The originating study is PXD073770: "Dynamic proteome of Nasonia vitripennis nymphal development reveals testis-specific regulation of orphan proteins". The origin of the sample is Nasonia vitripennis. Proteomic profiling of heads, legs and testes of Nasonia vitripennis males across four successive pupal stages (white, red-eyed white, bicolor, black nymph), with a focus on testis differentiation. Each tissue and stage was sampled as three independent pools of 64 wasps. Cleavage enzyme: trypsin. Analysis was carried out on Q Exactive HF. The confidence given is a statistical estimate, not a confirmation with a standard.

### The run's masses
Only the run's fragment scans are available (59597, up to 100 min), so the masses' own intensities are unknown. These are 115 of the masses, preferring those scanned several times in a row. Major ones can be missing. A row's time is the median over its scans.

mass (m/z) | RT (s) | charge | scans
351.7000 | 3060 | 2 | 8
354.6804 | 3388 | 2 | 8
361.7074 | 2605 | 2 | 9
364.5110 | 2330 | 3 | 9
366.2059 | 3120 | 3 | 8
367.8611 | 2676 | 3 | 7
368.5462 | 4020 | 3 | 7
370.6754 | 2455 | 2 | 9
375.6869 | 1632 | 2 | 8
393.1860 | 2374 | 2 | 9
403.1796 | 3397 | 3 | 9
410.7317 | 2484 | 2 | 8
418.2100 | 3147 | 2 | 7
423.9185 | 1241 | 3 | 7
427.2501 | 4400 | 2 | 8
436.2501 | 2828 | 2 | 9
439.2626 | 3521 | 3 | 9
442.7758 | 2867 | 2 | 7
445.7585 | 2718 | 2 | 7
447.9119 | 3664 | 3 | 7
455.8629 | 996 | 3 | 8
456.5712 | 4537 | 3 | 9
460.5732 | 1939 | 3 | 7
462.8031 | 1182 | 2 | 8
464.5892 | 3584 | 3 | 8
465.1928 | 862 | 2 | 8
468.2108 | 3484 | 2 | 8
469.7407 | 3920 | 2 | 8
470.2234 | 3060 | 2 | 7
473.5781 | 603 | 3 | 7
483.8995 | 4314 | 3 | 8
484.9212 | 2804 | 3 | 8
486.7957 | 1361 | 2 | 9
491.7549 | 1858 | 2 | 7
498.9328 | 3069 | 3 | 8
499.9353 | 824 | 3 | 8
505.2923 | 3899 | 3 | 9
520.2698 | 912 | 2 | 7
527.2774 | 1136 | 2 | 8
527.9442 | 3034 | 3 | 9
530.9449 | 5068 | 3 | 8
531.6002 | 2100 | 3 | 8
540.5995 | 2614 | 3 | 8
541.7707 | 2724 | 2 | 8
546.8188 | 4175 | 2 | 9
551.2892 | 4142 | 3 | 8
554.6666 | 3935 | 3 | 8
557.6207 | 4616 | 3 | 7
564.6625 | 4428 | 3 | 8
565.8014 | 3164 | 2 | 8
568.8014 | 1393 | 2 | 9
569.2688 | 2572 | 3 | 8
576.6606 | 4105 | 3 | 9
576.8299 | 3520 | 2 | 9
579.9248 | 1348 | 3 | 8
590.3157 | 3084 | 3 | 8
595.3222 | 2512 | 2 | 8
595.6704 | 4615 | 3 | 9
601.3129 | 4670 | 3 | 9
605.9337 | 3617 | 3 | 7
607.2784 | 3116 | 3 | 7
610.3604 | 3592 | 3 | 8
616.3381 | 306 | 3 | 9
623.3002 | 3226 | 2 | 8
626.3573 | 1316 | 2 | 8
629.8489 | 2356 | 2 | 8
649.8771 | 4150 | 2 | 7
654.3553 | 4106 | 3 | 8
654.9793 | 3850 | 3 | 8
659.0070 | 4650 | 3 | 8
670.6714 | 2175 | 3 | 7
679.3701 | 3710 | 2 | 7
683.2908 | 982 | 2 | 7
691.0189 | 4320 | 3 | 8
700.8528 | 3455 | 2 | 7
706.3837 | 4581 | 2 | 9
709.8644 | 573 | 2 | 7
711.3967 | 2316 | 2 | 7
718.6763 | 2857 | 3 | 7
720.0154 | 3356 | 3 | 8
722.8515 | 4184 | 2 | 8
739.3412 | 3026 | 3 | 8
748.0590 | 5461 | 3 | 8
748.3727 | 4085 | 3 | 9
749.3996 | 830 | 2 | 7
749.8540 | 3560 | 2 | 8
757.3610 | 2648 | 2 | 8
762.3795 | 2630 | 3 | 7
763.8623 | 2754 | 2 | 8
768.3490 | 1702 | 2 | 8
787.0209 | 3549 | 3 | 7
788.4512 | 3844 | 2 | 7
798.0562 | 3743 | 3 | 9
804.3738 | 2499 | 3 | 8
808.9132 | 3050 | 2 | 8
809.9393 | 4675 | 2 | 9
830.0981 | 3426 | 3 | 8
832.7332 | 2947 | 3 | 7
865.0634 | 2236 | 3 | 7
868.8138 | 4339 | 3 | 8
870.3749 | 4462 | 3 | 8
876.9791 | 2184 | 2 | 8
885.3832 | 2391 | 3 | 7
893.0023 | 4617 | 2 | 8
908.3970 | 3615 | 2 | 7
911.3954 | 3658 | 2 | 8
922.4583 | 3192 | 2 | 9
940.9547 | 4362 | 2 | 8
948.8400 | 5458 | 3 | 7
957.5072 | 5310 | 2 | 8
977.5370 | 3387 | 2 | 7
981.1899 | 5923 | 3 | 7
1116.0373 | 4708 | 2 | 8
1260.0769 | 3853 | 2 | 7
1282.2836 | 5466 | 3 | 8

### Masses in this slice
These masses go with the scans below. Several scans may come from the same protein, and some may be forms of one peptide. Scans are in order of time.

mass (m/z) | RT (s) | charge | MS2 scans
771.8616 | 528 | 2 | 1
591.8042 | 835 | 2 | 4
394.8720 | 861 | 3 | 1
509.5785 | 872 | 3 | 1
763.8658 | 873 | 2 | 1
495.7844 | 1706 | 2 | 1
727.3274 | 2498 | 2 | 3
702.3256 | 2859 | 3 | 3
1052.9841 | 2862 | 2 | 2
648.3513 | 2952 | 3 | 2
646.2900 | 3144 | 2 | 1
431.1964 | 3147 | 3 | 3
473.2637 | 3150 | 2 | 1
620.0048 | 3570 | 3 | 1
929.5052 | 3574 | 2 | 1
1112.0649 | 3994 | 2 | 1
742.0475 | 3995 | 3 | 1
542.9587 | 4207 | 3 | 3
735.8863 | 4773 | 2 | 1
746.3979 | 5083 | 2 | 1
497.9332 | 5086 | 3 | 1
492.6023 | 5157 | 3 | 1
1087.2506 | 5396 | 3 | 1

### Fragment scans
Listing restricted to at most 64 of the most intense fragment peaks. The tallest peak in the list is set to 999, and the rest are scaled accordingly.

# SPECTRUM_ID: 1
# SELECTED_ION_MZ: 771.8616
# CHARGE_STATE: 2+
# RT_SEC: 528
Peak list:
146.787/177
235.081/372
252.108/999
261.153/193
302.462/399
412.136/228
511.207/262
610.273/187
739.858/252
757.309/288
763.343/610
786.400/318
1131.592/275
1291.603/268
Fragment assignments: {"261.15": "y2", "786.40": "y7", "1131.59": "y10", "1291.60": "y11", "252.11": "b2", "412.14": "b3", "511.21": "b4", "610.27": "b5", "757.31": "b6", "235.08": "b2-NH3", "739.86": "prec-CH4SO^2+", "763.34": "prec-NH3^2+"}
Interpretation: NHC[+57.0215]VVM[+15.9949]PDANKNK (99%)
Protein: Probable methylmalonate-semialdehyde/malonate-semialdehyde dehydrogenase [acylating], mitochondrial (A0A7M7T9Z3)

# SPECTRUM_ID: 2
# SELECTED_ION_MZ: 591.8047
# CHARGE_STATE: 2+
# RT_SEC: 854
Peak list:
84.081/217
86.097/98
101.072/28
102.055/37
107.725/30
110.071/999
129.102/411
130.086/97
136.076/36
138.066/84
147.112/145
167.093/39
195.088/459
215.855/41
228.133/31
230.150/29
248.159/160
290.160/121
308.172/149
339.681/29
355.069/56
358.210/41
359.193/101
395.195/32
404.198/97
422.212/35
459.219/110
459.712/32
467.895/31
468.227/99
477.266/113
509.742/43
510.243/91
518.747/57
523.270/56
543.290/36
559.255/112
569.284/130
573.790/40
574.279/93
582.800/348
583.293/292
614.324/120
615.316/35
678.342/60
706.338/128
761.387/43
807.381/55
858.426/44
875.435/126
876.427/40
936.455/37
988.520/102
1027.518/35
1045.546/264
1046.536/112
Fragment assignments: {"147.11": "y1", "248.16": "y2", "477.27": "y4", "614.32": "y5", "761.39": "y6", "875.44": "y7", "988.52": "y8", "1045.55": "y9", "523.27": "y9^2+", "195.09": "b2", "308.17": "b3", "422.21": "b4", "569.28": "b5", "706.34": "b6", "807.38": "b7", "404.20": "b7^2+", "468.23": "b8^2+", "518.75": "b9^2+", "129.10": "y1-H2O", "130.09": "y1-NH3", "230.15": "y2-H2O", "358.21": "y3-H2O", "359.19": "y3-NH3", "1027.52": "y9-H2O", "290.16": "b3-H2O", "395.20": "b7-H2O^2+", "459.22": "b8-H2O^2+", "459.71": "b8-NH3^2+", "509.74": "b9-H2O^2+", "510.24": "b9-NH3^2+", "167.09": "a2", "678.34": "a6", "582.80": "prec-H2O^2+", "583.29": "prec-NH3^2+", "228.13": "internal-IN", "84.08": "immonium K-NH3", "86.10": "immonium L/I", "101.07": "immonium Q", "110.07": "immonium H"}
Interpretation: HGINFHTQTK (99%)
Protein: Probable methylmalonate-semialdehyde/malonate-semialdehyde dehydrogenase [acylating], mitochondrial (A0A7M7T9Z3)

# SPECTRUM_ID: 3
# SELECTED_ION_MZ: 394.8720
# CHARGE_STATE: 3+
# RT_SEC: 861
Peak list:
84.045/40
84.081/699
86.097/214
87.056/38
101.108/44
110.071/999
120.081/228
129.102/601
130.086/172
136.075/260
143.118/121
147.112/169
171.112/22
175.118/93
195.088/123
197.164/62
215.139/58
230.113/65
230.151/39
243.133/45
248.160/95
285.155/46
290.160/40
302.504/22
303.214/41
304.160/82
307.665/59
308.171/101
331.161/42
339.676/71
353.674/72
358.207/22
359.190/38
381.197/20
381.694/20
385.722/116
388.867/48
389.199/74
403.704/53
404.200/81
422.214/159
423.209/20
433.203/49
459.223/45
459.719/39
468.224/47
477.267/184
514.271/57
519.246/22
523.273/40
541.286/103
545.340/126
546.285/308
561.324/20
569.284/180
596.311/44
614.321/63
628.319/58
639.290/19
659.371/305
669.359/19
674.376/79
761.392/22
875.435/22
The same neutral mass as scan 2, at another charge and at about the same time. The peaks in common include that scan's b8^2+, y1, y2, y4, y5, y6, y7 and y9^2+.
Fragment assignments: {"147.11": "y1", "248.16": "y2", "477.27": "y4", "614.32": "y5", "307.67": "y5^2+", "761.39": "y6", "381.20": "y6^2+", "875.44": "y7", "523.27": "y9^2+", "195.09": "b2", "308.17": "b3", "422.21": "b4", "569.28": "b5", "353.67": "b6^2+", "404.20": "b7^2+", "468.22": "b8^2+", "129.10": "y1-H2O", "130.09": "y1-NH3", "230.15": "y2-H2O", "358.21": "y3-H2O", "359.19": "y3-NH3", "596.31": "y5-H2O", "514.27": "y9-H2O^2+", "290.16": "b3-H2O", "459.22": "b8-H2O^2+", "459.72": "b8-NH3^2+", "541.29": "a5", "388.87": "prec-H2O^3+", "389.20": "prec-NH3^3+", "143.12": "internal-GI-CO", "171.11": "internal-GI", "230.11": "internal-TQ", "285.16": "internal-GIN", "331.16": "internal-TQT", "84.05": "immonium Q-NH3", "84.08": "immonium K-NH3", "86.10": "immonium L/I", "87.06": "immonium N", "101.11": "immonium K", "110.07": "immonium H", "120.08": "immonium F"}
Interpretation: HGINFHTQTK (99%)
Protein: Probable methylmalonate-semialdehyde/malonate-semialdehyde dehydrogenase [acylating], mitochondrial (A0A7M7T9Z3)

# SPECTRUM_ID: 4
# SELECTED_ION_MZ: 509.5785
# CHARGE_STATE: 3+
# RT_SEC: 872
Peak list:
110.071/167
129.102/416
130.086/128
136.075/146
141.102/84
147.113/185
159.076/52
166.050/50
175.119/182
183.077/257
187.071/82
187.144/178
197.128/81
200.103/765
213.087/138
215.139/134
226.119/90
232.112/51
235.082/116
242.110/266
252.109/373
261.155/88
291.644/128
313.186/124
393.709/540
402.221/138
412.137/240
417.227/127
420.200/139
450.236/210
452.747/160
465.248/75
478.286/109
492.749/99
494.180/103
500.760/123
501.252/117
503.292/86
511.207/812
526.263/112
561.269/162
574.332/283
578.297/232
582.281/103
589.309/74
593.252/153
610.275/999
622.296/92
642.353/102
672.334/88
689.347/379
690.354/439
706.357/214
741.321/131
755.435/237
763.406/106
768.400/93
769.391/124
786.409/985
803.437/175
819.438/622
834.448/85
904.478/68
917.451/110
Against scan 1, the neutral mass is about 15.99 Da lighter. The peaks in common include scan 1's b2, b3, b4, b5, y2 and y7. Shifted by that mass: that scan's b6 to 741.32.
Fragment assignments: {"147.11": "y1", "261.16": "y2", "503.29": "y4", "574.33": "y5", "786.41": "y7", "393.71": "y7^2+", "917.45": "y8", "252.11": "b2", "412.14": "b3", "511.21": "b4", "610.28": "b5", "741.32": "b6", "129.10": "y1-H2O", "130.09": "y1-NH3", "672.33": "y6-NH3", "768.40": "y7-H2O", "769.39": "y7-NH3", "235.08": "b2-NH3", "494.18": "b4-NH3", "593.25": "b5-NH3", "582.28": "a5", "159.08": "internal-DA-CO", "187.07": "internal-DA", "213.09": "internal-PD", "526.26": "internal-PDANK", "110.07": "immonium H"}
Interpretation: NHC[+57.0215]VVMPDANKNK (99%)
Protein: Probable methylmalonate-semialdehyde/malonate-semialdehyde dehydrogenase [acylating], mitochondrial (A0A7M7T9Z3)
Apparently also in the isolation window: AQLQQGM[+15.9949]VK, 2+, precursor 509.77. Ions: b2 200.10, b3 313.19, y4 450.24, y5 578.30, y6 706.36, y7 819.44

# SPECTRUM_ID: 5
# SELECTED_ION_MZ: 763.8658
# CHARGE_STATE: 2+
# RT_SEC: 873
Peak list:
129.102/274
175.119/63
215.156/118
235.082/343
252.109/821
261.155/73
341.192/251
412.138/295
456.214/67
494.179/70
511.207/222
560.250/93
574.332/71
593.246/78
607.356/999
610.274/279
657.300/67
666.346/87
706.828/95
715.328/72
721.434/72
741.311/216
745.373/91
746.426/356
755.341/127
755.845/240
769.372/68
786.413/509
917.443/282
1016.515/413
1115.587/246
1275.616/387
The same neutral mass as scan 4, in a different charge state and at about the same time. Shared peaks include scan 4's b3, b4, b5, b6, y2, y5, y7 and y8.
Fragment assignments: {"261.16": "y2", "574.33": "y5", "786.41": "y7", "917.44": "y8", "1016.52": "y9", "1115.59": "y10", "1275.62": "y11", "252.11": "b2", "412.14": "b3", "511.21": "b4", "610.27": "b5", "741.31": "b6", "129.10": "y1-H2O", "769.37": "y7-NH3", "235.08": "b2-NH3", "494.18": "b4-NH3", "593.25": "b5-NH3", "755.34": "prec-NH3^2+"}
Interpretation: NHC[+57.0215]VVMPDANKNK (99%)
Protein: Probable methylmalonate-semialdehyde/malonate-semialdehyde dehydrogenase [acylating], mitochondrial (A0A7M7T9Z3)

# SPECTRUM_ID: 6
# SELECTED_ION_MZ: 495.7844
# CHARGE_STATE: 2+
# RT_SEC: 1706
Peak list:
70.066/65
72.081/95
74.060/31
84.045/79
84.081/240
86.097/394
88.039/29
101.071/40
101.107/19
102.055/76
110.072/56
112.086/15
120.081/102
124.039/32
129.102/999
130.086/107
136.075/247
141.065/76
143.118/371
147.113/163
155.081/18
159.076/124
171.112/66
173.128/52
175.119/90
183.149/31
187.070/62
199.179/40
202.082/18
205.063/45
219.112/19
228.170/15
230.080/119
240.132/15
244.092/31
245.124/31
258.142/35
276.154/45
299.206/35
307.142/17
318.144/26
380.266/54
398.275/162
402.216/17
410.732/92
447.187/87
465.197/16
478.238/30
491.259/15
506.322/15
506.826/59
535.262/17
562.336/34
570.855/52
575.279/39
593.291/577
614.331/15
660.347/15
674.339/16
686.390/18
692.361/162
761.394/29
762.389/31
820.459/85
Fragment assignments: {"147.11": "y1", "276.15": "y2", "593.29": "y5", "692.36": "y6", "820.46": "y7", "410.73": "y7^2+", "171.11": "b2", "299.21": "b3", "398.28": "b4", "129.10": "y1-H2O", "130.09": "y1-NH3", "258.14": "y2-H2O", "575.28": "y5-H2O", "674.34": "y6-H2O", "402.22": "y7-NH3^2+", "380.27": "b4-H2O", "143.12": "a2", "155.08": "internal-PG", "228.17": "internal-KV", "318.14": "internal-PGY", "447.19": "internal-PGYE", "70.07": "immonium P", "72.08": "immonium V", "84.05": "immonium E-H2O", "84.08": "immonium K-NH3", "86.10": "immonium L/I", "101.11": "immonium K", "102.06": "immonium E", "136.08": "immonium Y"}
Interpretation: GIKVPGYEK (99%)
Protein: Probable methylmalonate-semialdehyde/malonate-semialdehyde dehydrogenase [acylating], mitochondrial (A0A7M7T9Z3)

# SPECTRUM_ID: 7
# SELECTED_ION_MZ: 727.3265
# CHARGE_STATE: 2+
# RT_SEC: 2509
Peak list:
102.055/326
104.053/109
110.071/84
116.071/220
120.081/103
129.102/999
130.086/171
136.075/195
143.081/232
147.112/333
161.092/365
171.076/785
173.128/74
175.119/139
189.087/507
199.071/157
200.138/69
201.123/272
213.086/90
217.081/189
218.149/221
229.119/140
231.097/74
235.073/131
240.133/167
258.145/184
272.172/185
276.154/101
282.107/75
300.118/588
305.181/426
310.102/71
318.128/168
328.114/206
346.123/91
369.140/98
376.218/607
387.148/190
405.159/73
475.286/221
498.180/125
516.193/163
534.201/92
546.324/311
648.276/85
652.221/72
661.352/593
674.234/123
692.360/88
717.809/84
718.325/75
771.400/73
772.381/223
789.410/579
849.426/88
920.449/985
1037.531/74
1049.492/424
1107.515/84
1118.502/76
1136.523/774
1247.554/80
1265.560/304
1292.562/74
Fragment assignments: {"147.11": "y1", "218.15": "y2", "305.18": "y3", "376.22": "y4", "475.29": "y5", "546.32": "y6", "661.35": "y7", "789.41": "y8", "920.45": "y9", "1049.49": "y10", "1136.52": "y11", "1265.56": "y12", "189.09": "b2", "318.13": "b3", "405.16": "b4", "534.20": "b5", "129.10": "y1-H2O", "130.09": "y1-NH3", "200.14": "y2-H2O", "201.12": "y2-NH3", "771.40": "y8-H2O", "772.38": "y8-NH3", "1247.55": "y12-H2O", "171.08": "b2-H2O", "300.12": "b3-H2O", "387.15": "b4-H2O", "516.19": "b5-H2O", "161.09": "a2", "718.33": "prec-H2O^2+", "199.07": "internal-ES-H2O", "213.09": "internal-TE-H2O", "217.08": "internal-ES", "231.10": "internal-TE", "240.13": "internal-VAS-H2O", "258.15": "internal-VAS", "328.11": "internal-ESE-H2O", "346.12": "internal-ESE", "102.06": "immonium E", "104.05": "immonium M"}
Interpretation: STESEMQDAVASAK (99%)
Protein: Probable methylmalonate-semialdehyde/malonate-semialdehyde dehydrogenase [acylating], mitochondrial (A0A7M7T9Z3)

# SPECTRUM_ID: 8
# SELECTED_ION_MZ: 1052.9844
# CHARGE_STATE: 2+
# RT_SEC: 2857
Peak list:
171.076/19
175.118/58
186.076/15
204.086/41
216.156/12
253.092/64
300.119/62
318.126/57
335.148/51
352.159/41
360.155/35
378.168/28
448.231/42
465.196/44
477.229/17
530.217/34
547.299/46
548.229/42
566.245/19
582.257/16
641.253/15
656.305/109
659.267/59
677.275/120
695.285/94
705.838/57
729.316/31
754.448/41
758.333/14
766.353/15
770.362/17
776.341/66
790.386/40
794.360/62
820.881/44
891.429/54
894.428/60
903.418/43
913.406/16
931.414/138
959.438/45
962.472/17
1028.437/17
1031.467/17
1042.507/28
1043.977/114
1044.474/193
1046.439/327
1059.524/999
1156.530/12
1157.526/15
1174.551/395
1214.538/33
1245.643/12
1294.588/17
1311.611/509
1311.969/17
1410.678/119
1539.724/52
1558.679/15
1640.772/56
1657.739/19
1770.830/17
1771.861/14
Fragment assignments: {"175.12": "y1", "335.15": "y2", "448.23": "y3", "547.30": "y4", "790.39": "y6", "891.43": "y7", "962.47": "y8", "1059.52": "y9", "1174.55": "y10", "1311.61": "y11", "656.31": "y11^2+", "1410.68": "y12", "705.84": "y12^2+", "1539.72": "y13", "770.36": "y13^2+", "1640.77": "y14", "820.88": "y14^2+", "894.43": "y15^2+", "318.13": "b3", "465.20": "b4", "566.25": "b5", "695.29": "b6", "794.36": "b7", "931.41": "b8", "1046.44": "b9", "1214.54": "b11", "1558.68": "b14", "1657.74": "b15", "1770.83": "b16", "1042.51": "y9-NH3", "1156.53": "y10-H2O", "1157.53": "y10-NH3", "1294.59": "y11-NH3", "171.08": "b2-H2O", "300.12": "b3-H2O", "548.23": "b5-H2O", "677.28": "b6-H2O", "776.34": "b7-H2O", "913.41": "b8-H2O", "1028.44": "b9-H2O", "903.42": "a8", "1043.98": "prec-H2O^2+", "1044.47": "prec-NH3^2+", "253.09": "internal-HD", "352.16": "internal-VHD", "360.16": "internal-TEF-H2O", "378.17": "internal-TEF"}
Interpretation: STEFTEVHDPATNEVIC[+57.0215]R (99%)
Protein: Probable methylmalonate-semialdehyde/malonate-semialdehyde dehydrogenase [acylating], mitochondrial (A0A7M7T9Z3)

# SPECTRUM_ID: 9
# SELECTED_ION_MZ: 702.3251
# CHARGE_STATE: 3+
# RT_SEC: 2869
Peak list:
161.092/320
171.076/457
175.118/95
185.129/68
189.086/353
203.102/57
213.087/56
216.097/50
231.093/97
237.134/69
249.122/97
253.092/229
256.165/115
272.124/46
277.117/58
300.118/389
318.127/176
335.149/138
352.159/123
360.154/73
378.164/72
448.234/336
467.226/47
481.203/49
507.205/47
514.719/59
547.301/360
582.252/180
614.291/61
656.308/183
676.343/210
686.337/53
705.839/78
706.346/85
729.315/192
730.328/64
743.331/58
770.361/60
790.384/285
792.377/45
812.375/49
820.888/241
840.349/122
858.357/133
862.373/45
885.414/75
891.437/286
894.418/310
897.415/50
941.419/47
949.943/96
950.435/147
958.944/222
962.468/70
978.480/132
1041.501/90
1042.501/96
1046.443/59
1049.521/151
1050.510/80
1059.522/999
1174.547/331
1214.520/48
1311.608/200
The same neutral mass as scan 8, in a different charge state and at about the same time. Shared peaks include scan 8's y9, y10, y11, y11^2+, y12^2+, y13^2+, y14^2+ and y15^2+.
Fragment assignments: {"175.12": "y1", "335.15": "y2", "448.23": "y3", "547.30": "y4", "676.34": "y5", "790.38": "y6", "891.44": "y7", "962.47": "y8", "1059.52": "y9", "1174.55": "y10", "1311.61": "y11", "656.31": "y11^2+", "705.84": "y12^2+", "770.36": "y13^2+", "820.89": "y14^2+", "894.42": "y15^2+", "958.94": "y16^2+", "189.09": "b2", "318.13": "b3", "1046.44": "b9", "1214.52": "b11", "1041.50": "y9-H2O", "1042.50": "y9-NH3", "812.38": "y14-NH3^2+", "885.41": "y15-H2O^2+", "949.94": "y16-H2O^2+", "950.44": "y16-NH3^2+", "171.08": "b2-H2O", "300.12": "b3-H2O", "514.72": "b9-H2O^2+", "161.09": "a2", "213.09": "internal-DP", "216.10": "internal-TN", "237.13": "internal-VH", "249.12": "internal-FT", "253.09": "internal-HD", "277.12": "internal-EF", "352.16": "internal-VHD", "360.15": "internal-TEF-H2O", "378.16": "internal-TEF", "467.23": "internal-TEVH", "481.20": "internal-EVHD", "507.21": "internal-EFTE", "706.35": "y12^2+ 13C"}
Interpretation: STEFTEVHDPATNEVIC[+57.0215]R (99%)
Protein: Probable methylmalonate-semialdehyde/malonate-semialdehyde dehydrogenase [acylating], mitochondrial (A0A7M7T9Z3)

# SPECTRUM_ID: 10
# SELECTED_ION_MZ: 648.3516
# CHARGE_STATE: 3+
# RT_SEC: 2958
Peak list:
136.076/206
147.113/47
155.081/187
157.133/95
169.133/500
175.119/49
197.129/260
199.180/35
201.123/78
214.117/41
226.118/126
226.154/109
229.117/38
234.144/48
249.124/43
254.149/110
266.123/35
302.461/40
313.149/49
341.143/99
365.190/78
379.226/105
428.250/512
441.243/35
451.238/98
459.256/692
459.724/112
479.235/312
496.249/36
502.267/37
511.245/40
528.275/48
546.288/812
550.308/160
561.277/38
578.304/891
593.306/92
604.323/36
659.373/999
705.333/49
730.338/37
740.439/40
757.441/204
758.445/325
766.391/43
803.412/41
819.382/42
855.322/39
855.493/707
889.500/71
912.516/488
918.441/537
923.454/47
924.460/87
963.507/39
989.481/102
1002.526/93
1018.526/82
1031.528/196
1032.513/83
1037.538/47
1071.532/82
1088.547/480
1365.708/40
Fragment assignments: {"147.11": "y1", "234.14": "y2", "459.26": "y4", "546.29": "y5", "659.37": "y6", "758.45": "y7", "855.49": "y8", "428.25": "y8^2+", "912.52": "y9", "214.12": "b2", "479.24": "b5", "578.30": "b6", "803.41": "b9", "918.44": "b10", "459.72": "b10^2+", "1031.53": "b11", "1088.55": "b12", "593.31": "b13^2+", "441.24": "y4-H2O", "528.28": "y5-H2O", "561.28": "b6-NH3", "451.24": "a5", "550.31": "a6", "155.08": "internal-PG", "169.13": "internal-VP-CO", "197.13": "internal-VP", "201.12": "internal-IS", "226.12": "internal-PQ", "229.12": "internal-DL", "254.15": "internal-VPG", "266.12": "internal-AGH", "313.15": "internal-SPQ", "341.14": "internal-PGAD", "365.19": "internal-AGHV"}
Interpretation: VNAGHVPGADLGPVISPQSK (99%)
Protein: Probable methylmalonate-semialdehyde/malonate-semialdehyde dehydrogenase [acylating], mitochondrial (A0A7M7T9Z3)

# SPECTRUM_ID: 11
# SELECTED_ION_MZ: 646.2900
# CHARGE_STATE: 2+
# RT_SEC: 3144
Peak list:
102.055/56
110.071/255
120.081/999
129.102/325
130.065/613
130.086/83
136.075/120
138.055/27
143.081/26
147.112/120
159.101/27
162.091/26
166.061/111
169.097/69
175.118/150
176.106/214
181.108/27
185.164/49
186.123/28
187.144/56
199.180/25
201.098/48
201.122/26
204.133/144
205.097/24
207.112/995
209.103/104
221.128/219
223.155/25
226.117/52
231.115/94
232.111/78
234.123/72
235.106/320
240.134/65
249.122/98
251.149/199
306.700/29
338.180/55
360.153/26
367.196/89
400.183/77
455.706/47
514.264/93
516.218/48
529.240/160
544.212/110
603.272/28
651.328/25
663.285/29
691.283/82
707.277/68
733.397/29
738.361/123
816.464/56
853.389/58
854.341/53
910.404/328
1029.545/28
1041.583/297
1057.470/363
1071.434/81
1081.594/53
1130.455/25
Fragment assignments: {"147.11": "y1", "204.13": "y2", "367.20": "y3", "514.26": "y4", "651.33": "y5", "738.36": "y6", "853.39": "y7", "910.40": "y8", "455.71": "y8^2+", "1057.47": "y9", "529.24": "y9^2+", "235.11": "b2", "129.10": "y1-H2O", "130.09": "y1-NH3", "186.12": "y2-H2O", "207.11": "a2", "205.10": "internal-FG", "110.07": "immonium H", "120.08": "immonium F", "136.08": "immonium Y"}
Interpretation: SFFGDSHFYGK (99%)
Protein: Probable methylmalonate-semialdehyde/malonate-semialdehyde dehydrogenase [acylating], mitochondrial (A0A7M7T9Z3)

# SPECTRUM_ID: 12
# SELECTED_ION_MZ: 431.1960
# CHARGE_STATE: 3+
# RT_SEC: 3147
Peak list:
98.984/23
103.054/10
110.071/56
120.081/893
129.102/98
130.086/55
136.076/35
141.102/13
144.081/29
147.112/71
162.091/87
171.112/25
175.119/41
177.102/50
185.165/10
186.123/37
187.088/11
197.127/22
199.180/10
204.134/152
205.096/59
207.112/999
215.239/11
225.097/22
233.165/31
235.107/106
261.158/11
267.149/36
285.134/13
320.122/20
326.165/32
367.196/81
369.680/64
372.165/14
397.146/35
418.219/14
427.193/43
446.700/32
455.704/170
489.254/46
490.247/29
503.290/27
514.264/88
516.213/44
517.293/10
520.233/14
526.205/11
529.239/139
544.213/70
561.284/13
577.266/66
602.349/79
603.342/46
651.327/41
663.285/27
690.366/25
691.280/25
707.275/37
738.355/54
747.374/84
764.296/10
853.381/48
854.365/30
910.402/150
Same neutral mass as scan 11, at another charge and at about the same time. Recurring here: scan 11's y3, y4, y5, y6, y7, y8, y8^2+ and y9^2+.
Fragment assignments: {"147.11": "y1", "204.13": "y2", "367.20": "y3", "514.26": "y4", "651.33": "y5", "326.17": "y5^2+", "738.36": "y6", "369.68": "y6^2+", "853.38": "y7", "427.19": "y7^2+", "910.40": "y8", "455.70": "y8^2+", "529.24": "y9^2+", "235.11": "b2", "129.10": "y1-H2O", "130.09": "y1-NH3", "186.12": "y2-H2O", "446.70": "y8-H2O^2+", "520.23": "y9-H2O^2+", "207.11": "a2", "177.10": "internal-FG-CO", "205.10": "internal-FG", "225.10": "internal-SH", "285.13": "internal-HF", "320.12": "internal-FGD", "372.17": "internal-SHF", "397.15": "internal-GDSH", "110.07": "immonium H", "120.08": "immonium F", "136.08": "immonium Y"}
Interpretation: SFFGDSHFYGK (99%)
Protein: Probable methylmalonate-semialdehyde/malonate-semialdehyde dehydrogenase [acylating], mitochondrial (A0A7M7T9Z3)

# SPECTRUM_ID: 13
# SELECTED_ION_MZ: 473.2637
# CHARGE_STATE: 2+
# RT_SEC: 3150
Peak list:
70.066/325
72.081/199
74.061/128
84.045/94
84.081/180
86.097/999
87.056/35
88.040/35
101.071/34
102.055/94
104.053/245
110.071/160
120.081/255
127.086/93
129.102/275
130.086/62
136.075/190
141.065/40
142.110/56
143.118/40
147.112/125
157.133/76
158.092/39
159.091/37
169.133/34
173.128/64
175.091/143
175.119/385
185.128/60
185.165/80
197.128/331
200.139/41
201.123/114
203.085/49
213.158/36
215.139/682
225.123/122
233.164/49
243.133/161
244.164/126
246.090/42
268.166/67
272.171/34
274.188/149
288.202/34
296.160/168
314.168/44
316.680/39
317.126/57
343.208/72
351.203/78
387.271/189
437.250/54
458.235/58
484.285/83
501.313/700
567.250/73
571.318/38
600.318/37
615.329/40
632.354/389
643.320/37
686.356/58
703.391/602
Fragment assignments: {"175.12": "y1", "274.19": "y2", "387.27": "y3", "501.31": "y4", "632.35": "y5", "316.68": "y5^2+", "703.39": "y6", "243.13": "b2", "314.17": "b3", "158.09": "y1-NH3", "484.29": "y4-NH3", "615.33": "y5-NH3", "225.12": "b2-H2O", "296.16": "b3-H2O", "102.06": "a1", "215.14": "a2", "157.13": "internal-LA-CO", "175.09": "internal-AM-CO", "185.13": "internal-LA", "185.17": "internal-LV-CO", "203.09": "internal-AM", "213.16": "internal-LV", "246.09": "internal-MN", "317.13": "internal-AMN", "72.08": "immonium V", "84.05": "immonium E-H2O", "86.10": "immonium L/I", "87.06": "immonium N", "104.05": "immonium M"}
Interpretation: ELAMNLVR (99%)
Protein: Probable methylmalonate-semialdehyde/malonate-semialdehyde dehydrogenase [acylating], mitochondrial (A0A7M7T9Z3)

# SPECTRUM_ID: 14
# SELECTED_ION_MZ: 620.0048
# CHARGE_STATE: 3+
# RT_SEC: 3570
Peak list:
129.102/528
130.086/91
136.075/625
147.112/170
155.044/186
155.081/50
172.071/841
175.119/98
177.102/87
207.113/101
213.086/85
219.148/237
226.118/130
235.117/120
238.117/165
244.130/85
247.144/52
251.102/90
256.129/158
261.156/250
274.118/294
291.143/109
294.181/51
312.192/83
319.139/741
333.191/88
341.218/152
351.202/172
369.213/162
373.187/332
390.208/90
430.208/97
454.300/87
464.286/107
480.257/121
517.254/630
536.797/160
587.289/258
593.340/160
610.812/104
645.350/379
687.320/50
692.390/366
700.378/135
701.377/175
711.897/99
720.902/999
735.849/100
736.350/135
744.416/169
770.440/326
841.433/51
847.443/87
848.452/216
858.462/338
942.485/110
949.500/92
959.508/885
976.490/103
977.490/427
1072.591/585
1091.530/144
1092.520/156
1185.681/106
Fragment assignments: {"175.12": "y1", "517.25": "y4", "645.35": "y5", "744.42": "y6", "858.46": "y7", "959.51": "y8", "480.26": "y8^2+", "1072.59": "y9", "536.80": "y9^2+", "1185.68": "y10", "593.34": "y10^2+", "692.39": "y12^2+", "720.90": "y13^2+", "770.44": "y14^2+", "172.07": "b2", "319.14": "b3", "841.43": "y7-NH3", "942.49": "y8-NH3", "711.90": "y13-H2O^2+", "155.04": "b2-NH3", "291.14": "a3", "155.08": "internal-GP", "219.15": "internal-FV-CO", "238.12": "internal-GPT-H2O", "247.14": "internal-FV", "256.13": "internal-GPT", "294.18": "internal-PTI-H2O", "312.19": "internal-PTI", "369.21": "internal-GPTI"}
Interpretation: GNFVGPTIITNVKPNMR (99%)
Protein: Probable methylmalonate-semialdehyde/malonate-semialdehyde dehydrogenase [acylating], mitochondrial (A0A7M7T9Z3)
Apparently also in the isolation window: RAPFDLFENK, 2+, precursor 618.82. Ions: y1 147.11, y2 261.16, b5 587.29, b6 700.38, b7 847.44, b8 976.49

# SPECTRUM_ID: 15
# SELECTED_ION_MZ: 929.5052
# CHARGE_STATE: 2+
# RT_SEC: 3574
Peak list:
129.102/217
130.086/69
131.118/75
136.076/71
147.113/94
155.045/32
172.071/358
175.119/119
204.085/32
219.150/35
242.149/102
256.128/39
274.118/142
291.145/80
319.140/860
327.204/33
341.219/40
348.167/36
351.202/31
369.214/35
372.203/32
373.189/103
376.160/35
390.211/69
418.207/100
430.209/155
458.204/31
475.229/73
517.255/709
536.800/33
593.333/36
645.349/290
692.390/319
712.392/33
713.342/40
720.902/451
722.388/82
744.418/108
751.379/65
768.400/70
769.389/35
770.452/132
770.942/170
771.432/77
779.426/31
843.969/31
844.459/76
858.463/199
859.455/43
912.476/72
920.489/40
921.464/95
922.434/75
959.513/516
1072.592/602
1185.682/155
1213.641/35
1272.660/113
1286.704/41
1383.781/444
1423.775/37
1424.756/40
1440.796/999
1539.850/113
Same neutral mass as scan 14, in a different charge state and at about the same time. The peaks in common include that scan's y6, y7, y8, y9, y9^2+, y10, y12^2+ and y13^2+.
Fragment assignments: {"175.12": "y1", "517.26": "y4", "645.35": "y5", "744.42": "y6", "858.46": "y7", "959.51": "y8", "1072.59": "y9", "536.80": "y9^2+", "1185.68": "y10", "1383.78": "y12", "692.39": "y12^2+", "1440.80": "y13", "720.90": "y13^2+", "1539.85": "y14", "843.97": "y15^2+", "172.07": "b2", "319.14": "b3", "418.21": "b4", "475.23": "b5", "1213.64": "b12", "1423.78": "y13-NH3", "712.39": "y13-NH3^2+", "155.05": "b2-NH3", "458.20": "b5-NH3", "768.40": "b8-H2O", "769.39": "b8-NH3", "291.15": "a3", "390.21": "a4", "920.49": "prec-H2O^2+", "256.13": "internal-GPT", "369.21": "internal-GPTI"}
Interpretation: GNFVGPTIITNVKPNMR (99%)
Protein: Probable methylmalonate-semialdehyde/malonate-semialdehyde dehydrogenase [acylating], mitochondrial (A0A7M7T9Z3)

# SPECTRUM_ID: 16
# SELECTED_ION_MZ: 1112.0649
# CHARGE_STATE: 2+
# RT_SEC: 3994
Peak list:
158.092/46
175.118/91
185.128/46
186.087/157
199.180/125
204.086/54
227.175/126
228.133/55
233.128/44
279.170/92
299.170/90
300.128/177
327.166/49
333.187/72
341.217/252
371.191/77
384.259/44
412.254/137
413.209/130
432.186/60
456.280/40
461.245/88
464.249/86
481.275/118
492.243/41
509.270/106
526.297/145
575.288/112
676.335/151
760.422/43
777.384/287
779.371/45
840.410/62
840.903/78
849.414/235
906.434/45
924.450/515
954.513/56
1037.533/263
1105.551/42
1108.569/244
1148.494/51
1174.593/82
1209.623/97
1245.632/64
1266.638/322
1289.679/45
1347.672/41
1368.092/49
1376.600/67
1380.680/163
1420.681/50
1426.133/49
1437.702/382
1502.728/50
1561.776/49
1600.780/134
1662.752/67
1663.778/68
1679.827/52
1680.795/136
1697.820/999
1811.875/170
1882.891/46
Fragment assignments: {"175.12": "y1", "333.19": "y3", "461.25": "y5", "575.29": "y6", "676.34": "y7", "777.38": "y8", "924.45": "y9", "1037.53": "y10", "1108.57": "y11", "1209.62": "y12", "1266.64": "y13", "1380.68": "y14", "1437.70": "y15", "1600.78": "y16", "1697.82": "y17", "849.41": "y17^2+", "1811.88": "y18", "906.43": "y18^2+", "1882.89": "y19", "227.18": "b2", "341.22": "b3", "412.25": "b4", "526.30": "b5", "158.09": "y1-NH3", "1420.68": "y15-NH3", "1680.80": "y17-NH3", "840.41": "y17-H2O^2+", "840.90": "y17-NH3^2+", "509.27": "b5-NH3", "199.18": "a2", "384.26": "a4", "185.13": "internal-AI", "186.09": "internal-NA", "228.13": "internal-IN", "299.17": "internal-INA", "300.13": "internal-NAN", "432.19": "internal-NPYG"}
Interpretation: LINANPYGNGTAIFTTNGASAR (99%)
Protein: Probable methylmalonate-semialdehyde/malonate-semialdehyde dehydrogenase [acylating], mitochondrial (A0A7M7T9Z3)

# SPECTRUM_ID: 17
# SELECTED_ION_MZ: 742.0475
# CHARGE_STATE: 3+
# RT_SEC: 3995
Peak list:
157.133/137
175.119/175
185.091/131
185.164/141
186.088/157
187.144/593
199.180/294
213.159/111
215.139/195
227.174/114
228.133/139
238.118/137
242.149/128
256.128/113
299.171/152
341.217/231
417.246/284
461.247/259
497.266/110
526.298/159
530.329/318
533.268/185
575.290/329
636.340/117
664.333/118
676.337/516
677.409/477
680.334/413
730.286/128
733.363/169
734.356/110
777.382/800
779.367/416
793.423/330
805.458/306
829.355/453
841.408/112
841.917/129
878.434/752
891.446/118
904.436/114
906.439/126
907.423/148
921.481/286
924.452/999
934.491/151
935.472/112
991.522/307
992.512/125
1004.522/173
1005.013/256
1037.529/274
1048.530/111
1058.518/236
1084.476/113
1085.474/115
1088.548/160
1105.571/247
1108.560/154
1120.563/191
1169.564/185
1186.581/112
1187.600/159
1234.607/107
Fragment assignments: {"175.12": "y1", "461.25": "y5", "575.29": "y6", "676.34": "y7", "777.38": "y8", "924.45": "y9", "1037.53": "y10", "1108.56": "y11", "906.44": "y18^2+", "227.17": "b2", "341.22": "b3", "526.30": "b5", "1186.58": "b12", "907.42": "y9-NH3", "1169.56": "b12-NH3", "199.18": "a2", "299.17": "internal-INA"}
Interpretation: LINANPYGNGTAIFTTNGASAR with an M+1 precursor (95%)
Protein: Probable methylmalonate-semialdehyde/malonate-semialdehyde dehydrogenase [acylating], mitochondrial (A0A7M7T9Z3)

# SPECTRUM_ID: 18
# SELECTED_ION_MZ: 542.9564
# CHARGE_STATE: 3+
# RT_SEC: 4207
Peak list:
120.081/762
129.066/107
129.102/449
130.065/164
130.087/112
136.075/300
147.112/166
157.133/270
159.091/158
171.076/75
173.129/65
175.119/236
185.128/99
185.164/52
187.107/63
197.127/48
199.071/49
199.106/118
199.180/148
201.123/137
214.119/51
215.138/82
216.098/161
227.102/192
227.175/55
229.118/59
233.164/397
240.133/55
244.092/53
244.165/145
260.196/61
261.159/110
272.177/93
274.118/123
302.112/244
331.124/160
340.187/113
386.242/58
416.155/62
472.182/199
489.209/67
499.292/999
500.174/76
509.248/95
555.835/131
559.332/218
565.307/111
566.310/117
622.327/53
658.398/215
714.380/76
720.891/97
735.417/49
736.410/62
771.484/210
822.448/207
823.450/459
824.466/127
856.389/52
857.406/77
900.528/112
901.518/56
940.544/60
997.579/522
Fragment assignments: {"175.12": "y1", "559.33": "y5", "658.40": "y6", "771.48": "y7", "386.24": "y7^2+", "900.53": "y8", "997.58": "y9", "499.29": "y9^2+", "555.84": "y10^2+", "216.10": "b2", "331.12": "b3", "856.39": "b7", "199.07": "b2-NH3", "500.17": "b4-NH3", "340.19": "internal-IPE", "416.16": "internal-NDW", "159.09": "immonium W"}
Interpretation: TNDWIPEIVNAAKR (99%)
Protein: Probable methylmalonate-semialdehyde/malonate-semialdehyde dehydrogenase [acylating], mitochondrial (A0A7M7T9Z3)

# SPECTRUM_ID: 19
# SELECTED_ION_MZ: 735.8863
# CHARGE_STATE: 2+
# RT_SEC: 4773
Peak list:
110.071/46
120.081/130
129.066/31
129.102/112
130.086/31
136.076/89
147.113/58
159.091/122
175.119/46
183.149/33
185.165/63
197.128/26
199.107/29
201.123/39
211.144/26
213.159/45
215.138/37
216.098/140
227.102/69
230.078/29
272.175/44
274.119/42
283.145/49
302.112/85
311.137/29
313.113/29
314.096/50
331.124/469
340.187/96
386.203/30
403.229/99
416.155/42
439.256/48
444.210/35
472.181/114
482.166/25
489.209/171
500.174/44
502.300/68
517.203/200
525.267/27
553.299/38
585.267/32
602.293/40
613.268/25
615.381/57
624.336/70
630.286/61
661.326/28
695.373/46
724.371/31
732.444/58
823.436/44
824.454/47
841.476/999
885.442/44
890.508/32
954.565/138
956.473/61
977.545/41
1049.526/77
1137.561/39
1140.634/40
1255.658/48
Relative to scan 18, this peptide measures about 156.09 Da lighter. The peaks in common include that scan's b2 and b3. Shifted by that mass: scan 18's y6 to 502.30 (y5 here), y7 to 615.38 (y6 here), y9 to 841.48 (y8 here).
Fragment assignments: {"147.11": "y1", "403.23": "y4", "502.30": "y5", "615.38": "y6", "841.48": "y8", "954.57": "y9", "1140.63": "y10", "1255.66": "y11", "216.10": "b2", "331.12": "b3", "517.20": "b4", "630.29": "b5", "129.10": "y1-H2O", "130.09": "y1-NH3", "201.12": "y2-NH3", "386.20": "y4-NH3", "824.45": "y8-NH3", "313.11": "b3-H2O", "314.10": "b3-NH3", "500.17": "b4-NH3", "489.21": "a4", "602.29": "a5", "183.15": "internal-IP-CO", "185.17": "internal-IV-CO", "199.11": "internal-PE-CO", "211.14": "internal-IP", "213.16": "internal-IV", "227.10": "internal-PE", "230.08": "internal-ND", "274.12": "internal-DW-CO", "302.11": "internal-DW", "340.19": "internal-IPE", "416.16": "internal-NDW", "439.26": "internal-PEIV", "553.30": "internal-PEIVN", "624.34": "internal-PEIVNA", "159.09": "immonium W"}
Interpretation: TNDWIPEIVNAAK (99%)
Protein: Probable methylmalonate-semialdehyde/malonate-semialdehyde dehydrogenase [acylating], mitochondrial (A0A7M7T9Z3)

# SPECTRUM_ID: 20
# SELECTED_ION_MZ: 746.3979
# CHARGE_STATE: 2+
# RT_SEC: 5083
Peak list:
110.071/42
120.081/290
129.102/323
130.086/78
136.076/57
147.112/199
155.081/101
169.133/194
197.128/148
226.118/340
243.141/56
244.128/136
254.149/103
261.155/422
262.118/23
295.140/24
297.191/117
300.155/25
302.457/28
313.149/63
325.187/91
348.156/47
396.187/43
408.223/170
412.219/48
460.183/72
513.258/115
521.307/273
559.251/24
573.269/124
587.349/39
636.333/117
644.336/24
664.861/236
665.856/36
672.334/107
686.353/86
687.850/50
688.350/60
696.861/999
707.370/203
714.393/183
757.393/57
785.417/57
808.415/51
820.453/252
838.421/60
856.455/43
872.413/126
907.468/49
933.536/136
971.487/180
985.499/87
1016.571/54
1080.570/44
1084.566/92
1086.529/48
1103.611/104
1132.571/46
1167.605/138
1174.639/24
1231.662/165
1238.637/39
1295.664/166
Fragment assignments: {"147.11": "y1", "261.16": "y2", "408.22": "y3", "521.31": "y4", "636.33": "y5", "707.37": "y6", "820.45": "y7", "933.54": "y8", "1080.57": "y9", "1167.61": "y10", "1238.64": "y11", "1295.66": "y12", "696.86": "y13^2+", "197.13": "b2", "254.15": "b3", "325.19": "b4", "412.22": "b5", "559.25": "b6", "672.33": "b7", "785.42": "b8", "856.46": "b9", "971.49": "b10", "1084.57": "b11", "129.10": "y1-H2O", "130.09": "y1-NH3", "244.13": "y2-NH3", "1016.57": "y9-CH4SO", "1103.61": "y10-CH4SO", "1174.64": "y11-CH4SO", "1231.66": "y12-CH4SO", "664.86": "y13-CH4SO^2+", "687.85": "y13-H2O^2+", "688.35": "y13-NH3^2+", "169.13": "a2", "297.19": "a4", "714.39": "prec-CH4SO^2+", "155.08": "internal-PG", "226.12": "internal-PGA", "262.12": "internal-FN", "300.16": "internal-LAD", "313.15": "internal-PGAS", "348.16": "internal-SM[+15.9949]I", "460.18": "internal-PGASM[+15.9949]", "573.27": "internal-PGASM[+15.9949]I", "120.08": "immonium F"}
Interpretation: VPGASM[+15.9949]ILADLFNK (99%)
Protein: Probable methylmalonate-semialdehyde/malonate-semialdehyde dehydrogenase [acylating], mitochondrial (A0A7M7T9Z3)

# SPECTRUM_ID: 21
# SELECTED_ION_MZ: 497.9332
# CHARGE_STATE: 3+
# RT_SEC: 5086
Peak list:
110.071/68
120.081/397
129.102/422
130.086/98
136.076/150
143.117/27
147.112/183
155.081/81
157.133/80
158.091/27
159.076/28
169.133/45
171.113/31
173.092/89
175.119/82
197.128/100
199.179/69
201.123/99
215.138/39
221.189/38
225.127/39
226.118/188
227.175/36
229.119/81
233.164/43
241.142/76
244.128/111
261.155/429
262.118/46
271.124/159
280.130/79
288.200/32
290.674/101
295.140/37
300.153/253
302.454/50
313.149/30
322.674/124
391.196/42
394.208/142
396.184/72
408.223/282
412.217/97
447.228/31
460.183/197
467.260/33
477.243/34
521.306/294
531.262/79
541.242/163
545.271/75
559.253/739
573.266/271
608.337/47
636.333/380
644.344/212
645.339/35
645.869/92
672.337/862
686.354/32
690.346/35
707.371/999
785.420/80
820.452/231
Same neutral mass as scan 20, at another charge and at about the same time. Shared peaks include that scan's b8, y1, y2, y3, y4, y5, y6 and y7.
Fragment assignments: {"147.11": "y1", "261.16": "y2", "408.22": "y3", "521.31": "y4", "636.33": "y5", "707.37": "y6", "820.45": "y7", "197.13": "b2", "412.22": "b5", "559.25": "b6", "672.34": "b7", "785.42": "b8", "129.10": "y1-H2O", "130.09": "y1-NH3", "244.13": "y2-NH3", "391.20": "y3-NH3", "690.35": "y6-NH3", "394.21": "b5-H2O", "541.24": "b6-H2O", "608.34": "b7-CH4SO", "169.13": "a2", "531.26": "a6", "644.34": "a7", "155.08": "internal-PG", "159.08": "internal-AS", "199.18": "internal-IL-CO", "201.12": "internal-DL-CO", "226.12": "internal-PGA", "227.18": "internal-IL", "229.12": "internal-DL", "262.12": "internal-FN", "300.15": "internal-LAD", "313.15": "internal-PGAS", "460.18": "internal-PGASM[+15.9949]", "573.27": "internal-PGASM[+15.9949]I", "120.08": "immonium F"}
Interpretation: VPGASM[+15.9949]ILADLFNK (99%)
Protein: Probable methylmalonate-semialdehyde/malonate-semialdehyde dehydrogenase [acylating], mitochondrial (A0A7M7T9Z3)

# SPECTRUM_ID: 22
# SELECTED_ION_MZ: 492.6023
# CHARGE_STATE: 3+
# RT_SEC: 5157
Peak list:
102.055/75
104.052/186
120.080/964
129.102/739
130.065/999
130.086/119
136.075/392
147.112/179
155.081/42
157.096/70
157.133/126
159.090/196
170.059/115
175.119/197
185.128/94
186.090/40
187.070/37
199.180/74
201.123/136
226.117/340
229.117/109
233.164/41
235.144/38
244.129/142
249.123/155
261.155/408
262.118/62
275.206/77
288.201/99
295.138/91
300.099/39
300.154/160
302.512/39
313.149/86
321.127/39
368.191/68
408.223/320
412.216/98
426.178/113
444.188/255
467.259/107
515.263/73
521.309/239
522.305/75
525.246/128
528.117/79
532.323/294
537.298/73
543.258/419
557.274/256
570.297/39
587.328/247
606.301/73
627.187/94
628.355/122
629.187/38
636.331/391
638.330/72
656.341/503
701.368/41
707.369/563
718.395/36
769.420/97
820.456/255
Against scan 21, the neutral mass is about 15.99 Da lighter. The peaks in common include that scan's b5, y1, y2, y3, y4, y5, y6 and y7. Shifted by that mass: scan 21's b6 to 543.26, b7 to 656.34, b8 to 769.42.
Fragment assignments: {"147.11": "y1", "261.16": "y2", "408.22": "y3", "521.31": "y4", "636.33": "y5", "707.37": "y6", "820.46": "y7", "412.22": "b5", "543.26": "b6", "656.34": "b7", "769.42": "b8", "129.10": "y1-H2O", "130.09": "y1-NH3", "244.13": "y2-NH3", "525.25": "b6-H2O", "638.33": "b7-H2O", "515.26": "a6", "155.08": "internal-PG", "157.13": "internal-LA-CO", "185.13": "internal-LA", "187.07": "internal-AD", "201.12": "internal-DL-CO", "226.12": "internal-PGA", "229.12": "internal-DL", "262.12": "internal-FN", "300.15": "internal-LAD", "313.15": "internal-PGAS", "444.19": "internal-PGASM", "557.27": "internal-PGASMI", "104.05": "immonium M", "120.08": "immonium F"}
Interpretation: VPGASMILADLFNK (99%)
Protein: Probable methylmalonate-semialdehyde/malonate-semialdehyde dehydrogenase [acylating], mitochondrial (A0A7M7T9Z3)

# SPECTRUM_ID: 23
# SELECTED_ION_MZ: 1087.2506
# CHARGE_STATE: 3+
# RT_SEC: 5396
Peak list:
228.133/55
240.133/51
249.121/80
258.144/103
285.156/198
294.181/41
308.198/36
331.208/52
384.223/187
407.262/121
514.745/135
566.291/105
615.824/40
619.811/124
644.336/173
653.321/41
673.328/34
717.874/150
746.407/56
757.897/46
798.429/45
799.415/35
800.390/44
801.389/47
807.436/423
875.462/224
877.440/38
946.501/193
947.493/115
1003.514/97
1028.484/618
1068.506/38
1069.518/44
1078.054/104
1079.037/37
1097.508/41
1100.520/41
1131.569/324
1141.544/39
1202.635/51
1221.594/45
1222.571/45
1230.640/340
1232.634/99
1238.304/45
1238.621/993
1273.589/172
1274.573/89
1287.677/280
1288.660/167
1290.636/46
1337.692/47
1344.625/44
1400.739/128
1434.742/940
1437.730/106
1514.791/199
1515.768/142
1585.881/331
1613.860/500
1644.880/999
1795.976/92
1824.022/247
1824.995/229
Fragment assignments: {"566.29": "y5", "653.32": "y6", "800.39": "y7", "1028.48": "y9", "514.75": "y9^2+", "1238.62": "y11", "619.81": "y11^2+", "1337.69": "y12", "1434.74": "y13", "717.87": "y13^2+", "1644.88": "y15", "249.12": "b2", "746.41": "b6", "875.46": "b7", "946.50": "b8", "1003.51": "b9", "1131.57": "b10", "1230.64": "b11", "615.82": "b11^2+", "1287.68": "b12", "644.34": "b12^2+", "1400.74": "b13", "1514.79": "b14", "757.90": "b14^2+", "1613.86": "b15", "807.44": "b15^2+", "1824.02": "b17", "1221.59": "y11-NH3", "798.43": "b15-H2O^2+", "228.13": "internal-QV", "285.16": "internal-GQV", "294.18": "internal-PVP", "308.20": "internal-PIP", "384.22": "internal-VGIN", "407.26": "internal-VPIP", "801.39": "y7 13C"}
Interpretation: TFIDRIEAGQVGINVPIPVPLPMFSFTGNK with an M+2 precursor (99%)
Protein: Probable methylmalonate-semialdehyde/malonate-semialdehyde dehydrogenase [acylating], mitochondrial (A0A7M7T9Z3)

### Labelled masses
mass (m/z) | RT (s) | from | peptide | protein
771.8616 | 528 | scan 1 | NHC[+57.0215]VVM[+15.9949]PDANKNK | Probable methylmalonate-semialdehyde/malonate-semialdehyde dehydrogenase [acylating], mitochondrial (A0A7M7T9Z3)
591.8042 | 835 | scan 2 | HGINFHTQTK | Probable methylmalonate-semialdehyde/malonate-semialdehyde dehydrogenase [acylating], mitochondrial (A0A7M7T9Z3)
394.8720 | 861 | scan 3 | HGINFHTQTK | Probable methylmalonate-semialdehyde/malonate-semialdehyde dehydrogenase [acylating], mitochondrial (A0A7M7T9Z3)
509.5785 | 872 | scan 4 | NHC[+57.0215]VVMPDANKNK | Probable methylmalonate-semialdehyde/malonate-semialdehyde dehydrogenase [acylating], mitochondrial (A0A7M7T9Z3)
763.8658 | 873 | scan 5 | NHC[+57.0215]VVMPDANKNK | Probable methylmalonate-semialdehyde/malonate-semialdehyde dehydrogenase [acylating], mitochondrial (A0A7M7T9Z3)
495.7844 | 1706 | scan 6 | GIKVPGYEK | Probable methylmalonate-semialdehyde/malonate-semialdehyde dehydrogenase [acylating], mitochondrial (A0A7M7T9Z3)
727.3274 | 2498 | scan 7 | STESEMQDAVASAK | Probable methylmalonate-semialdehyde/malonate-semialdehyde dehydrogenase [acylating], mitochondrial (A0A7M7T9Z3)
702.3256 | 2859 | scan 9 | STEFTEVHDPATNEVIC[+57.0215]R | Probable methylmalonate-semialdehyde/malonate-semialdehyde dehydrogenase [acylating], mitochondrial (A0A7M7T9Z3)
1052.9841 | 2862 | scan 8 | STEFTEVHDPATNEVIC[+57.0215]R | Probable methylmalonate-semialdehyde/malonate-semialdehyde dehydrogenase [acylating], mitochondrial (A0A7M7T9Z3)
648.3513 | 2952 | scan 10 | VNAGHVPGADLGPVISPQSK | Probable methylmalonate-semialdehyde/malonate-semialdehyde dehydrogenase [acylating], mitochondrial (A0A7M7T9Z3)
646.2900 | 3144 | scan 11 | SFFGDSHFYGK | Probable methylmalonate-semialdehyde/malonate-semialdehyde dehydrogenase [acylating], mitochondrial (A0A7M7T9Z3)
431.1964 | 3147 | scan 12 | SFFGDSHFYGK | Probable methylmalonate-semialdehyde/malonate-semialdehyde dehydrogenase [acylating], mitochondrial (A0A7M7T9Z3)
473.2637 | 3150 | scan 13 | ELAMNLVR | Probable methylmalonate-semialdehyde/malonate-semialdehyde dehydrogenase [acylating], mitochondrial (A0A7M7T9Z3)
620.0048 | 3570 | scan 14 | GNFVGPTIITNVKPNMR | Probable methylmalonate-semialdehyde/malonate-semialdehyde dehydrogenase [acylating], mitochondrial (A0A7M7T9Z3)
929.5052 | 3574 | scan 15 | GNFVGPTIITNVKPNMR | Probable methylmalonate-semialdehyde/malonate-semialdehyde dehydrogenase [acylating], mitochondrial (A0A7M7T9Z3)
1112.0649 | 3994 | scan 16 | LINANPYGNGTAIFTTNGASAR | Probable methylmalonate-semialdehyde/malonate-semialdehyde dehydrogenase [acylating], mitochondrial (A0A7M7T9Z3)
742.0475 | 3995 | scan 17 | LINANPYGNGTAIFTTNGASAR with an M+1 precursor | Probable methylmalonate-semialdehyde/malonate-semialdehyde dehydrogenase [acylating], mitochondrial (A0A7M7T9Z3)
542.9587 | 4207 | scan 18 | TNDWIPEIVNAAKR | Probable methylmalonate-semialdehyde/malonate-semialdehyde dehydrogenase [acylating], mitochondrial (A0A7M7T9Z3)
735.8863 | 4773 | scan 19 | TNDWIPEIVNAAK | Probable methylmalonate-semialdehyde/malonate-semialdehyde dehydrogenase [acylating], mitochondrial (A0A7M7T9Z3)
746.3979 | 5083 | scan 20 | VPGASM[+15.9949]ILADLFNK | Probable methylmalonate-semialdehyde/malonate-semialdehyde dehydrogenase [acylating], mitochondrial (A0A7M7T9Z3)
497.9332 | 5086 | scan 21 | VPGASM[+15.9949]ILADLFNK | Probable methylmalonate-semialdehyde/malonate-semialdehyde dehydrogenase [acylating], mitochondrial (A0A7M7T9Z3)
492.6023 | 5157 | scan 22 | VPGASMILADLFNK | Probable methylmalonate-semialdehyde/malonate-semialdehyde dehydrogenase [acylating], mitochondrial (A0A7M7T9Z3)
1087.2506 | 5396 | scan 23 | TFIDRIEAGQVGINVPIPVPLPMFSFTGNK with an M+2 precursor | Probable methylmalonate-semialdehyde/malonate-semialdehyde dehydrogenase [acylating], mitochondrial (A0A7M7T9Z3)

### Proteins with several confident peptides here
- Scans 1, 2, 3, 4, 5, 6, 7, 8, 9, 10, 11, 12, 13, 14, 15, 16, 17, 18, 19, 20, 21, 22 and 23: 14 peptides of Probable methylmalonate-semialdehyde/malonate-semialdehyde dehydrogenase [acylating], mitochondrial (A0A7M7T9Z3). These scans cover residues 65-82, 86-99, 130-137, 226-239, 300-312, 341-354, 357-376, 399-424, 449-500 and 502-522 of its 546 residues.